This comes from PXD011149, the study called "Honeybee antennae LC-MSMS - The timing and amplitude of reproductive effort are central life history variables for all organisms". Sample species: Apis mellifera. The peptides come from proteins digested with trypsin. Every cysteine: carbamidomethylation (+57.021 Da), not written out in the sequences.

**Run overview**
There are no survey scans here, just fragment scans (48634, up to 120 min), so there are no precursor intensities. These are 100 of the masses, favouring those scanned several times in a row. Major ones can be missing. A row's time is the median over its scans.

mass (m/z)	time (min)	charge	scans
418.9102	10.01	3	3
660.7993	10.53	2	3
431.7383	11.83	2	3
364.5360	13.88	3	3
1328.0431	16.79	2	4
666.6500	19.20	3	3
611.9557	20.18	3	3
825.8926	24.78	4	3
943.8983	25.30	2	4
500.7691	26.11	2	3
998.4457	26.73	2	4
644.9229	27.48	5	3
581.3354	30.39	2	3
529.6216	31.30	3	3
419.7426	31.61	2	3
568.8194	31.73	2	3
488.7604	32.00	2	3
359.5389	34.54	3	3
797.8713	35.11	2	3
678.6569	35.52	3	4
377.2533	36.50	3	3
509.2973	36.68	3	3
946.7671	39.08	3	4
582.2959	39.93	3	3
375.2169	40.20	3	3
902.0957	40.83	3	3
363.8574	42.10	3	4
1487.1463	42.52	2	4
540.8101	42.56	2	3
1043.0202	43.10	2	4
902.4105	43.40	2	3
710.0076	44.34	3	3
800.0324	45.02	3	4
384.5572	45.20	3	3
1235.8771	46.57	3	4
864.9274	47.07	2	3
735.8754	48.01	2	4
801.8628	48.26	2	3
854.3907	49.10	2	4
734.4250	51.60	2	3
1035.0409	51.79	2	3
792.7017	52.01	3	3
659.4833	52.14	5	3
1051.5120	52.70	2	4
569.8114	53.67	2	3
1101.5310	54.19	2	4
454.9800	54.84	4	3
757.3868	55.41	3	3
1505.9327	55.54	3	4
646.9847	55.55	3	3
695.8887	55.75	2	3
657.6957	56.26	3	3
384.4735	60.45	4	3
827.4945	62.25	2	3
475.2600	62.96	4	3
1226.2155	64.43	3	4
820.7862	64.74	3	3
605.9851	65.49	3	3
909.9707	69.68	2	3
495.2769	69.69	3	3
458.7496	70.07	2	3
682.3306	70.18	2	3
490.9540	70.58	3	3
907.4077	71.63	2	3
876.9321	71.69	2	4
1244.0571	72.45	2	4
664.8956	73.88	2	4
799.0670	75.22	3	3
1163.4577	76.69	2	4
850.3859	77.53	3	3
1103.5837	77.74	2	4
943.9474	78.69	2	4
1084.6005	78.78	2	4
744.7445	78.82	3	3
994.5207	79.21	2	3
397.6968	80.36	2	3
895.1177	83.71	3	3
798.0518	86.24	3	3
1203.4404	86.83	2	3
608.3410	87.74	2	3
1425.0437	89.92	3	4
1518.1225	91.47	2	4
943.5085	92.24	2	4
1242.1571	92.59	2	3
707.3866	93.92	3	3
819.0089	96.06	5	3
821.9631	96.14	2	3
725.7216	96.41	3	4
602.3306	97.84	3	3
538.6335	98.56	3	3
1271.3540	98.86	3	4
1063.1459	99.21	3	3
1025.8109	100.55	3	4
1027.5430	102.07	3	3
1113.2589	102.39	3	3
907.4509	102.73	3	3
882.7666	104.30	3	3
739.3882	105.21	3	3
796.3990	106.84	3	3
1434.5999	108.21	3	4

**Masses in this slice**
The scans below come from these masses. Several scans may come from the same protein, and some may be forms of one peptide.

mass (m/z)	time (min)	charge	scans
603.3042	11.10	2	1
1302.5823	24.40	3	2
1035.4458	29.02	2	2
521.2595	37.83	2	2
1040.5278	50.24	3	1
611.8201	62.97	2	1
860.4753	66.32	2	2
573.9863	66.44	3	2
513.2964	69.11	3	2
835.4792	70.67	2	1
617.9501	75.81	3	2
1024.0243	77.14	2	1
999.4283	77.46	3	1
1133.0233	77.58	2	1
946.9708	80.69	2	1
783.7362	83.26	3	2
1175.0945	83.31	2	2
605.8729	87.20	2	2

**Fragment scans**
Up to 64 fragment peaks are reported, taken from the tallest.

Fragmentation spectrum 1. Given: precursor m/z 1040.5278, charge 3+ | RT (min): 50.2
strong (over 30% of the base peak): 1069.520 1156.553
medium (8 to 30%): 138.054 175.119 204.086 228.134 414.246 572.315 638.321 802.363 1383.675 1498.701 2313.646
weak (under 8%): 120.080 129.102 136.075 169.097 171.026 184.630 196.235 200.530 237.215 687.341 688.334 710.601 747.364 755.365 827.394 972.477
ID: SPNANSALIINTQPAQNNISPAVDDSAPAAR via the M+2 peak [85%]
Ions assigned: 169.097 = int PA | 175.119 = y1 | 228.134 = int IN | 414.246 = y4 | 572.315 = y6 | 638.321 = int PAQNNI | 687.341 = y7 | 755.365 = b8 | 802.363 = y8 | 972.477 = y10 | 1069.520 = y11 | 1156.553 = y12 | 1383.675 = y14

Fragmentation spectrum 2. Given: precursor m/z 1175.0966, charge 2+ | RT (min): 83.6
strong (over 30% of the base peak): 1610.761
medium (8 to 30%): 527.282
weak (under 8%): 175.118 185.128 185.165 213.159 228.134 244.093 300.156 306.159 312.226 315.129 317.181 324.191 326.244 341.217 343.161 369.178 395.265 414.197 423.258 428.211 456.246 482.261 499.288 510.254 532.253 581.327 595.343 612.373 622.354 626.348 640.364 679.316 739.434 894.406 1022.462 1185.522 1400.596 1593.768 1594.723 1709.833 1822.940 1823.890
ID: LADQVLVPLNTYQSQFPEMR [99%]
Ions assigned: 175.118 = y1 | 185.128 = b2 | 185.165 = int VL-CO | 213.159 = int VL | 228.134 = int QV | 244.093 = int DQ | 300.156 = b3 | 306.159 = y2 | 312.226 = int VLV | 315.129 = int ADQ | 341.217 = int QVL | 343.161 = int DQV | 414.197 = int ADQV | 428.211 = b4 | 456.246 = int DQVL | 499.288 = a5 | 510.254 = b5-NH3 | 527.282 = b5 | 532.253 = y4 | 612.373 = a6 | 622.354 = b6-H2O | 640.364 = b6 | 679.316 = y5 | 739.434 = b7 | 894.406 = y7 | 1022.462 = y8 | 1185.522 = y9 | 1610.761 = y13 | 1709.833 = y14 | 1822.940 = y15

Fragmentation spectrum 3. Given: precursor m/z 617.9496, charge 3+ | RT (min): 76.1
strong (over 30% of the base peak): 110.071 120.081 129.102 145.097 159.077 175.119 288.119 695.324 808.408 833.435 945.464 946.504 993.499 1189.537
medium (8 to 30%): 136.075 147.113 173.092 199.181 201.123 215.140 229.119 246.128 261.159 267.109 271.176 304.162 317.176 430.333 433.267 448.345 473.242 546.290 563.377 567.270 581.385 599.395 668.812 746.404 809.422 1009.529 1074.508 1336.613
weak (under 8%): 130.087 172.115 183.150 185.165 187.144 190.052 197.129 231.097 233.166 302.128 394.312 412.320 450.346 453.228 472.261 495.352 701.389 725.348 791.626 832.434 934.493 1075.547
ID: TADDIFDEHLQNFMR [99%]
Ions assigned: 110.071 = immonium H | 120.081 = immonium F | 145.097 = a2 | 173.092 = b2 | 175.119 = y1 | 201.123 = int DI-CO | 229.119 = int DI | 233.166 = int IF-CO | 261.159 = int IF | 267.109 = int EH | 288.119 = b3 | 453.228 = y3 | 473.242 = y7^2+ | 567.270 = y4 | 668.812 = y10^2+ | 695.324 = y5 | 725.348 = y11^2+ | 808.408 = y6 | 945.464 = y7 | 1074.508 = y8 | 1189.537 = y9 | 1336.613 = y10

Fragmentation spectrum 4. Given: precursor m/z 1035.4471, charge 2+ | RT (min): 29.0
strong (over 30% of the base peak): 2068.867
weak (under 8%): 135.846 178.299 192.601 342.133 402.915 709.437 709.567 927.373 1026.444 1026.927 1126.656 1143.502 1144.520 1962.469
ID: DGTLSYYKSEQDSGFGCR [25%]
Ions assigned: 1026.444 = parent-H2O^2+ | 1026.927 = parent-NH3^2+ | 1144.520 = b10

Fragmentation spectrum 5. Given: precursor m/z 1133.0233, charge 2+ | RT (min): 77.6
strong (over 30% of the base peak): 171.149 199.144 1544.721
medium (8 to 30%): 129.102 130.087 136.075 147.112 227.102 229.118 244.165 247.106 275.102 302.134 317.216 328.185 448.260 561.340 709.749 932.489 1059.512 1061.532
ID: VVEYDDPEEQEQGWLMGIK [99%]
Ions assigned: 129.102 = y1-H2O | 130.087 = y1-NH3 | 136.075 = immonium Y | 147.112 = y1 | 171.149 = a2 | 199.144 = b2 | 227.102 = int PE | 229.118 = int VE | 317.216 = y3 | 328.185 = b3 | 448.260 = y4 | 561.340 = y5 | 932.489 = y8 | 1061.532 = y9 | 1544.721 = y13

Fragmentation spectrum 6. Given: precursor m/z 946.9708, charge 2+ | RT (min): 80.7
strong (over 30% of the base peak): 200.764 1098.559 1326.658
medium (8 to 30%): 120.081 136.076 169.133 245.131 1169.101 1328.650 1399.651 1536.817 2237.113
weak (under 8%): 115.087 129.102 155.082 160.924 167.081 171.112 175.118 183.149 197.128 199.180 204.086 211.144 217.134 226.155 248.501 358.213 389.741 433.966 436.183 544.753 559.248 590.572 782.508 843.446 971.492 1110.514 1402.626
ID: DGPSPLPMPSAPWALNSR [90%]
Ions assigned: 175.118 = y1 | 436.183 = b5-H2O | 843.446 = y7 | 1098.559 = y10 | 1326.658 = y12

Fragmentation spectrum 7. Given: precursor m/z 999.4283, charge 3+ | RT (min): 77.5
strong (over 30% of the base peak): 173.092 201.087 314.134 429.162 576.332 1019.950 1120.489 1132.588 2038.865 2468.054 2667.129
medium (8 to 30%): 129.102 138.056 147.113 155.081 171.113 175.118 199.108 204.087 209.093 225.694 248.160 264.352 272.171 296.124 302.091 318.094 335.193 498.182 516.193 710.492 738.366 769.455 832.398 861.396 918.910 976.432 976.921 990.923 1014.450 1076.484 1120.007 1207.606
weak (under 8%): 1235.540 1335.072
ID: AEEPTDDSISDDMDDIDAVRDDLQSTK [99%]
Ions assigned: 129.102 = y1-H2O | 147.113 = y1 | 171.113 = int AV | 173.092 = a2 | 199.108 = int PT | 201.087 = b2 | 248.160 = y2 | 296.124 = int PTD-H2O | 314.134 = int PTD | 318.094 = int DDS | 335.193 = y3 | 429.162 = int PTDD | 516.193 = int PTDDS | 576.332 = y5 | 738.366 = y13^2+ | 861.396 = y15^2+ | 918.910 = y16^2+ | 976.432 = y17^2+ | 1019.950 = y18^2+ | 1076.484 = y19^2+ | 1120.007 = y20^2+ | 1132.588 = y10 | 2038.865 = y18 | 2667.129 = y24

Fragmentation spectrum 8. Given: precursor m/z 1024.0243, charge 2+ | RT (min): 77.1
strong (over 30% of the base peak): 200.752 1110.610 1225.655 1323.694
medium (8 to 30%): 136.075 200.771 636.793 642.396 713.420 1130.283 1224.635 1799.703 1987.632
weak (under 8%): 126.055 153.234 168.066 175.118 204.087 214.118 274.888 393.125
ID: ITYCSVVNPGGWAPASVLR [90%]
Ions assigned: 136.075 = immonium Y | 175.118 = y1 | 642.396 = y6 | 713.420 = y7 | 1110.610 = y11 | 1224.635 = y12 | 1323.694 = y13

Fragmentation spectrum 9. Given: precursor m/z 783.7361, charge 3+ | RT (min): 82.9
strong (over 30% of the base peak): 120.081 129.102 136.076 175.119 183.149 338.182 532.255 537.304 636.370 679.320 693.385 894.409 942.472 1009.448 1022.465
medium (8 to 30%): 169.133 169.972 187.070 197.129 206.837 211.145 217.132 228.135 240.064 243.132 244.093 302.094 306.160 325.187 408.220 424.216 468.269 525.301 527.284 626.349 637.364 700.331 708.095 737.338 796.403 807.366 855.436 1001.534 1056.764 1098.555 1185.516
The same neutral mass as scan 2, in a different charge state. The peaks in common include scan 2's b5, y1, y2, y4, y5, y7, y8 and y9.
ID: LADQVLVPLNTYQSQFPEMR [99%]
Ions assigned: 120.081 = immonium F | 136.076 = immonium Y | 175.119 = y1 | 306.160 = y2 | 325.187 = int PLN | 527.284 = b5 | 532.255 = y4 | 679.320 = y5 | 807.366 = y6 | 855.436 = y14^2+ | 894.409 = y7 | 1022.465 = y8 | 1185.516 = y9

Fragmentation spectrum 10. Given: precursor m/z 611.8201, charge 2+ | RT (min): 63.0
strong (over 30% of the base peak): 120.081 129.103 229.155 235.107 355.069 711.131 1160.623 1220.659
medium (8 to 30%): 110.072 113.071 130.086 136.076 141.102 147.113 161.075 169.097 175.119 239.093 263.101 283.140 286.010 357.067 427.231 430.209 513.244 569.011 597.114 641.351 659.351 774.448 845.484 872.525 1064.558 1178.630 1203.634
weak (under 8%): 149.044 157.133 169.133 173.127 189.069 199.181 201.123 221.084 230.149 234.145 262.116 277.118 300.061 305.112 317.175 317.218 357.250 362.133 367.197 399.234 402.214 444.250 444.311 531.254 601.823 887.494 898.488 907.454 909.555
ID: GMFPANFTKPL [90%]
Ions assigned: 120.081 = immonium F | 161.075 = a2 | 189.069 = b2 | 229.155 = y2 | 357.250 = y3 | 444.250 = y8^2+ | 887.494 = y8

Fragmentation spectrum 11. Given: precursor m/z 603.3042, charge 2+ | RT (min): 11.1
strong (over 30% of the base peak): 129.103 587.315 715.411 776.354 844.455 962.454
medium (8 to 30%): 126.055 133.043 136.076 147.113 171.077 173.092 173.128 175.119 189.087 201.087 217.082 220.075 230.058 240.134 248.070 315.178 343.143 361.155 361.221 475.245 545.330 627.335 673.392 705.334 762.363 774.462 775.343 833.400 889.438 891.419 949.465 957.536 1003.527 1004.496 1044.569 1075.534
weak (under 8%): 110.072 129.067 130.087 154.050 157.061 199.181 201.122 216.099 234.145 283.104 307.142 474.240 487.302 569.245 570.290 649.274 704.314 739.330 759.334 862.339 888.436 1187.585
ID: SENTTGAPTLSK [90%]
Ions assigned: 129.103 = y1-H2O | 130.087 = y1-NH3 | 147.113 = y1 | 189.087 = a2 | 217.082 = b2 | 234.145 = y2 | 545.330 = y5 | 673.392 = y7
Looks chimeric with: CSLEKPESVR [z=2] - 175.119 = y1 | 248.070 = b2 | 361.155 = b3 | 361.221 = y3 | 587.315 = y5 | 715.411 = y6 | 844.455 = y7 | 957.536 = y8 | 1044.569 = y9

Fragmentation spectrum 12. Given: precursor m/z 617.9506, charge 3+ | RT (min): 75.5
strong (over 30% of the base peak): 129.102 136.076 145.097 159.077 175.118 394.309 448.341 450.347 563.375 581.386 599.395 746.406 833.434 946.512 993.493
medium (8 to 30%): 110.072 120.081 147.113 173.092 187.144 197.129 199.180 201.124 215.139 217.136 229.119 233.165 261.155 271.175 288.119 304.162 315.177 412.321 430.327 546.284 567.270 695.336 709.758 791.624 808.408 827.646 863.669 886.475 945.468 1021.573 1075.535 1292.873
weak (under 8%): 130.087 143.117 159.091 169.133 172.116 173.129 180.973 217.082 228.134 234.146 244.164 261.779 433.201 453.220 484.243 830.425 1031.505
The same precursor as scan 3. The peaks in common include that scan's b2, b3, y1, y4, y6 and y7.
ID: TADDIFDEHLQNFMR [99%]
Ions assigned: 110.072 = immonium H | 120.081 = immonium F | 145.097 = a2 | 173.092 = b2 | 175.118 = y1 | 288.119 = b3 | 567.270 = y4 | 808.408 = y6 | 945.468 = y7
Looks chimeric with: SAEISSILEER [z=2] - 159.077 = b2 | 304.162 = y2 | 433.201 = y3 | 546.284 = y4 | 746.406 = y6 | 833.434 = y7 | 946.512 = y8

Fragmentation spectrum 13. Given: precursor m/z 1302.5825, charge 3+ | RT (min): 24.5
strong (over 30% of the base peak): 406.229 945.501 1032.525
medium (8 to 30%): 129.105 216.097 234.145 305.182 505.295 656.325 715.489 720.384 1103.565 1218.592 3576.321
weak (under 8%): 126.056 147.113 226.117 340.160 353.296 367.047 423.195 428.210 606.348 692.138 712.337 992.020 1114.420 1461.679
ID: NTSPTTQLNGNANSNANSNDNSLNN[Deamidated]QDASPQNTVTASK via the M+1 peak [45%]; else NTSPTTQLN[Deamidated]GNANSNANSNDNSLNNQDASPQNTVTASK via the M+1 peak [15%]; else NTSPTTQLNGNANSNANSNDNSLNNQ[Deamidated]DASPQNTVTASK via the M+1 peak [10%]
Ions assigned (first sequence): 147.113 = y1 | 216.097 = b2 | 226.117 = int PQ | 234.145 = y2 | 305.182 = y3 | 340.160 = int PQN | 406.229 = y4 | 428.210 = int PTTQ | 505.295 = y5 | 606.348 = y6 | 720.384 = y7 | 945.501 = y9 | 1032.525 = y10 | 1103.565 = y11 | 1218.592 = y12 | 1461.679 = y14

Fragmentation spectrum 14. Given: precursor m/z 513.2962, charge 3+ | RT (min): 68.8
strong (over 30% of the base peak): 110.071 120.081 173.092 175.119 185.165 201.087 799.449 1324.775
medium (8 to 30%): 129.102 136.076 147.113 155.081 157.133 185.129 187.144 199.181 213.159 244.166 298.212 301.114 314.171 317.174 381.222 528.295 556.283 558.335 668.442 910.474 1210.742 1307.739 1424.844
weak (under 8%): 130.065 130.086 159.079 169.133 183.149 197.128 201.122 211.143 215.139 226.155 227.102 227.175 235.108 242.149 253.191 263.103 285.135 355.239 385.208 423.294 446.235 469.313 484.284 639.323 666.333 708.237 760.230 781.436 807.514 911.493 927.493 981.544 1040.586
ID: AELALLQGTLFHPK [99%]
Ions assigned: 110.071 = immonium H | 120.081 = immonium F | 129.102 = y1-H2O | 130.086 = y1-NH3 | 147.113 = y1 | 173.092 = a2 | 201.087 = b2 | 226.155 = y2-H2O | 244.166 = y2 | 298.212 = int LAL | 314.171 = b3 | 381.222 = y3 | 385.208 = b4 | 528.295 = y4 | 781.436 = y7-H2O | 799.449 = y7 | 910.474 = y8-NH3 | 1040.586 = y9

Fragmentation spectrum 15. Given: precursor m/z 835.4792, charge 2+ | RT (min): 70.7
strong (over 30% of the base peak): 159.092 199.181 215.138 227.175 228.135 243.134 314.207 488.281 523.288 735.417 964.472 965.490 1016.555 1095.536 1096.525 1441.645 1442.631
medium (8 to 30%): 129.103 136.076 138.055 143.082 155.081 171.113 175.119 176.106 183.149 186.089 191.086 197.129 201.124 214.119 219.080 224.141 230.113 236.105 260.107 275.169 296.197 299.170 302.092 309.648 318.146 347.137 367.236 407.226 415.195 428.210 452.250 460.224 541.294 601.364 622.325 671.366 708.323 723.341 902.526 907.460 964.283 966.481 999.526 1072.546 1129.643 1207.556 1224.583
ID: ELLNALNTSLINVQK [99%]
Ions assigned: 129.103 = y1-H2O | 215.138 = a2 | 243.134 = b2 | 275.169 = y2 | 452.250 = b4-H2O | 488.281 = y4 | 523.288 = b5-H2O | 541.294 = b5 | 601.364 = y5 | 902.526 = y8 | 1016.555 = y9 | 1129.643 = y10
Looks chimeric with: IISMQMGGDLGQVYR [z=2] - 175.119 = y1 | 227.175 = b2 | 314.207 = b3 | 622.325 = y5 | 907.460 = y8 | 964.472 = y9 | 1441.645 = y13

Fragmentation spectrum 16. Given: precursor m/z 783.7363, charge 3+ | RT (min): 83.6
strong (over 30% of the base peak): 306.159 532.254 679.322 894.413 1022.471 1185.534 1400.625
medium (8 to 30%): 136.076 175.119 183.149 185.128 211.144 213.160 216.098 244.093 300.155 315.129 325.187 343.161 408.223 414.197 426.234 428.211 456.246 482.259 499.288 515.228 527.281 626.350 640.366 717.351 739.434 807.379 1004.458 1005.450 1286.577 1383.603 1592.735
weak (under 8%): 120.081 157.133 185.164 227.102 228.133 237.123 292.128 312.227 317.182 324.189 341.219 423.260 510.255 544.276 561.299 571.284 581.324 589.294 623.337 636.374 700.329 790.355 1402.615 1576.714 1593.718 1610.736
Same precursor as scan 9. Shared peaks include scan 9's y1, y2, y4, y5, y6, y7, y8 and y9.
ID: LADQVLVPLNTYQSQFPEMR [99%]
Ions assigned: 120.081 = immonium F | 136.076 = immonium Y | 157.133 = a2 | 175.119 = y1 | 183.149 = int PL-CO | 185.128 = b2 | 185.164 = int VL-CO | 211.144 = int PL | 213.160 = int VL | 216.098 = int NT | 227.102 = int PE | 228.133 = int QV | 244.093 = int DQ | 292.128 = int YQ | 300.155 = b3 | 306.159 = y2 | 312.227 = int VLV | 315.129 = int ADQ | 325.187 = int PLN | 341.219 = int QVL | 343.161 = int DQV | 414.197 = int ADQV | 426.234 = int PLNT | 428.211 = b4 | 456.246 = int DQVL | 499.288 = a5 | 510.255 = b5-NH3 | 515.228 = y4-NH3 | 527.281 = b5 | 532.254 = y4 | 589.294 = int PLNTY | 623.337 = b6-NH3 | 640.366 = b6 | 679.322 = y5 | 717.351 = int PLNTYQ | 739.434 = b7 | 790.355 = y6-NH3 | 807.379 = y6 | 894.413 = y7 | 1004.458 = y8-H2O | 1005.450 = y8-NH3 | 1022.471 = y8 | 1185.534 = y9 | 1286.577 = y10 | 1383.603 = y11-NH3 | 1400.625 = y11

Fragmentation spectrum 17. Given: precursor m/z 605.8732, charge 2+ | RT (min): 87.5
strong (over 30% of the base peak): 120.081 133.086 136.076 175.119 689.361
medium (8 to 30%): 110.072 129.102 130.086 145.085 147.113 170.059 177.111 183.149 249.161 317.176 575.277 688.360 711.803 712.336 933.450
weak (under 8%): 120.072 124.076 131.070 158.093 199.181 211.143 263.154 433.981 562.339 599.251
ID: no reliable match

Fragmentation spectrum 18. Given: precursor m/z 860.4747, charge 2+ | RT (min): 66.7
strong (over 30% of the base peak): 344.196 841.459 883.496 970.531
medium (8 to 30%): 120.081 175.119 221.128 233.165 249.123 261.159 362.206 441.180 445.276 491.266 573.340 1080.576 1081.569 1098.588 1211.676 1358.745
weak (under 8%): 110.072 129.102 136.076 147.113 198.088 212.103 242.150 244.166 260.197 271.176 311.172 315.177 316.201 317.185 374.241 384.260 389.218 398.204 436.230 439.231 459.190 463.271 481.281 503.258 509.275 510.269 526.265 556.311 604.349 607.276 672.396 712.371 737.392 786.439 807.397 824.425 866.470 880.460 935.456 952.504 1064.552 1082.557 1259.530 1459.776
ID: FLTFIQSPNVQANLK [99%]
Ions assigned: 120.081 = immonium F | 129.102 = y1-H2O | 147.113 = y1 | 212.103 = int PN | 221.128 = int TF-CO | 233.165 = a2 | 242.150 = int IQ | 249.123 = int TF | 260.197 = y2 | 261.159 = b2 | 311.172 = int PNV | 344.196 = b3-H2O | 362.206 = b3 | 374.241 = y3 | 389.218 = int FIQ | 398.204 = int SPNV | 439.231 = int PNVQ | 445.276 = y4 | 481.281 = a4 | 491.266 = b4-H2O | 509.275 = b4 | 510.269 = int PNVQA | 556.311 = y5-NH3 | 573.340 = y5 | 604.349 = b5-H2O | 672.396 = y6 | 786.439 = y7 | 866.470 = y8-NH3 | 883.496 = y8 | 970.531 = y9 | 1080.576 = y10-H2O | 1081.569 = y10-NH3 | 1098.588 = y10 | 1211.676 = y11 | 1358.745 = y12 | 1459.776 = y13

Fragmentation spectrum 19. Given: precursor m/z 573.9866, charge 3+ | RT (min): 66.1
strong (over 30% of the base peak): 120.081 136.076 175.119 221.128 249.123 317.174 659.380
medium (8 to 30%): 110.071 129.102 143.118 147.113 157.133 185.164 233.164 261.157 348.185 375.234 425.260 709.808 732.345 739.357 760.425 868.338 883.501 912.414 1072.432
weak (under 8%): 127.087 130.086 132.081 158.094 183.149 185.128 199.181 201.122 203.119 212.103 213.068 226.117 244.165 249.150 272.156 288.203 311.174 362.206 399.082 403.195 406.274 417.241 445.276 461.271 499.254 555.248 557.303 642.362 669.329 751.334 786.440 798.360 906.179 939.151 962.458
Same neutral mass as scan 18, in a different charge state. The peaks in common include that scan's b2, b3, y1, y4, y7 and y8.
ID: FLTFIQSPNVQANLK [90%]
Ions assigned: 120.081 = immonium F | 129.102 = y1-H2O | 130.086 = y1-NH3 | 147.113 = y1 | 233.164 = a2 | 261.157 = b2 | 362.206 = b3 | 445.276 = y4 | 786.440 = y7 | 883.501 = y8

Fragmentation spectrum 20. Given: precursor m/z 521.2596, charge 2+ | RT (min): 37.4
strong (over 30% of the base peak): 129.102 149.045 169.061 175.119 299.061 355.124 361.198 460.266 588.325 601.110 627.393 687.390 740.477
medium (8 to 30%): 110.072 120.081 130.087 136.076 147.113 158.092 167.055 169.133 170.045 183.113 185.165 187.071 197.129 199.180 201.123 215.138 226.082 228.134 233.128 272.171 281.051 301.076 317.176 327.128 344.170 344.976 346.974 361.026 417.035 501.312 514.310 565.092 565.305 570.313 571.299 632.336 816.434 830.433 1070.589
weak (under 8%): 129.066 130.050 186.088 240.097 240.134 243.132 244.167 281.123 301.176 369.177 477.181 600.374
ID: unassigned

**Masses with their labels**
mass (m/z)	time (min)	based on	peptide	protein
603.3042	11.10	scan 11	SENTTGAPTLSK	Glutamic acid-rich protein-like isoform X1 (A0A7M7L0Y6)
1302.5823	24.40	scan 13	NTSPTTQLNGNANSNANSNDNSLNN[Deamidated]QDASPQNTVTASK via the M+1 peak (only a guess)	Amphiphysin isoform X1 (A0A7M7MKS6), if the peptide is right
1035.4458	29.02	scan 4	DGTLSYYKSEQDSGFGCR (only a guess)	Ceramide transfer protein (A0A7M7TEW9), if the peptide is right
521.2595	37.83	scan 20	unknown	-
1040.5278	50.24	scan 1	SPNANSALIINTQPAQNNISPAVDDSAPAAR via the M+2 peak	Amphiphysin isoform X1 (A0A7M7MKS6)
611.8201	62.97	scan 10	GMFPANFTKPL	Amphiphysin isoform X1 (A0A7M7MKS6)
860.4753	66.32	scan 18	FLTFIQSPNVQANLK	Enoyl-CoA delta isomerase 1, mitochondrial (A0A7M7R9Y8)
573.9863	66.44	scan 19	FLTFIQSPNVQANLK	Enoyl-CoA delta isomerase 1, mitochondrial (A0A7M7R9Y8)
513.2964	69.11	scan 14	AELALLQGTLFHPK	Enoyl-CoA delta isomerase 1, mitochondrial (A0A7M7R9Y8)
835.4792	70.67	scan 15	ELLNALNTSLINVQK	Enoyl-CoA delta isomerase 1, mitochondrial (A0A7M7R9Y8)
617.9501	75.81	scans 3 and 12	TADDIFDEHLQNFMR	Amphiphysin isoform X1 (A0A7M7MKS6)
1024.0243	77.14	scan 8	ITYCSVVNPGGWAPASVLR	Ceramide transfer protein (A0A7M7TEW9)
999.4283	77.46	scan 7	AEEPTDDSISDDMDDIDAVRDDLQSTK	Glutamic acid-rich protein-like isoform X1 (A0A7M7L0Y6)
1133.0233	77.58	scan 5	VVEYDDPEEQEQGWLMGIK	Amphiphysin isoform X1 (A0A7M7MKS6)
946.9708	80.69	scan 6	DGPSPLPMPSAPWALNSR	Glutamic acid-rich protein-like isoform X1 (A0A7M7L0Y6)
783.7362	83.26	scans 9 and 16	LADQVLVPLNTYQSQFPEMR	Amphiphysin isoform X1 (A0A7M7MKS6)
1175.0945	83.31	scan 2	LADQVLVPLNTYQSQFPEMR	Amphiphysin isoform X1 (A0A7M7MKS6)
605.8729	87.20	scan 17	unknown	-

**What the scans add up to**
- Scans 1, 2, 3, 5, 9, 10, 12 and 16: 5 peptides of Amphiphysin isoform X1 (LOC409851, A0A7M7MKS6). These scans cover residues 34-48, 113-132, 257-287, 386-404 and 411-421 of its 421 residues. Scan 13 may belong here too.
- Scans 6, 7 and 11: 3 peptides of Glutamic acid-rich protein-like isoform X1 (LOC113218605, A0A7M7L0Y6). These scans cover residues 21-38, 135-146 and 295-321 of its 669 residues.
- Scans 14, 15, 18 and 19: 3 peptides of Enoyl-CoA delta isomerase 1, mitochondrial (LOC552000, A0A7M7R9Y8). These scans cover residues 52-66, 179-192 and 255-269 of its 280 residues.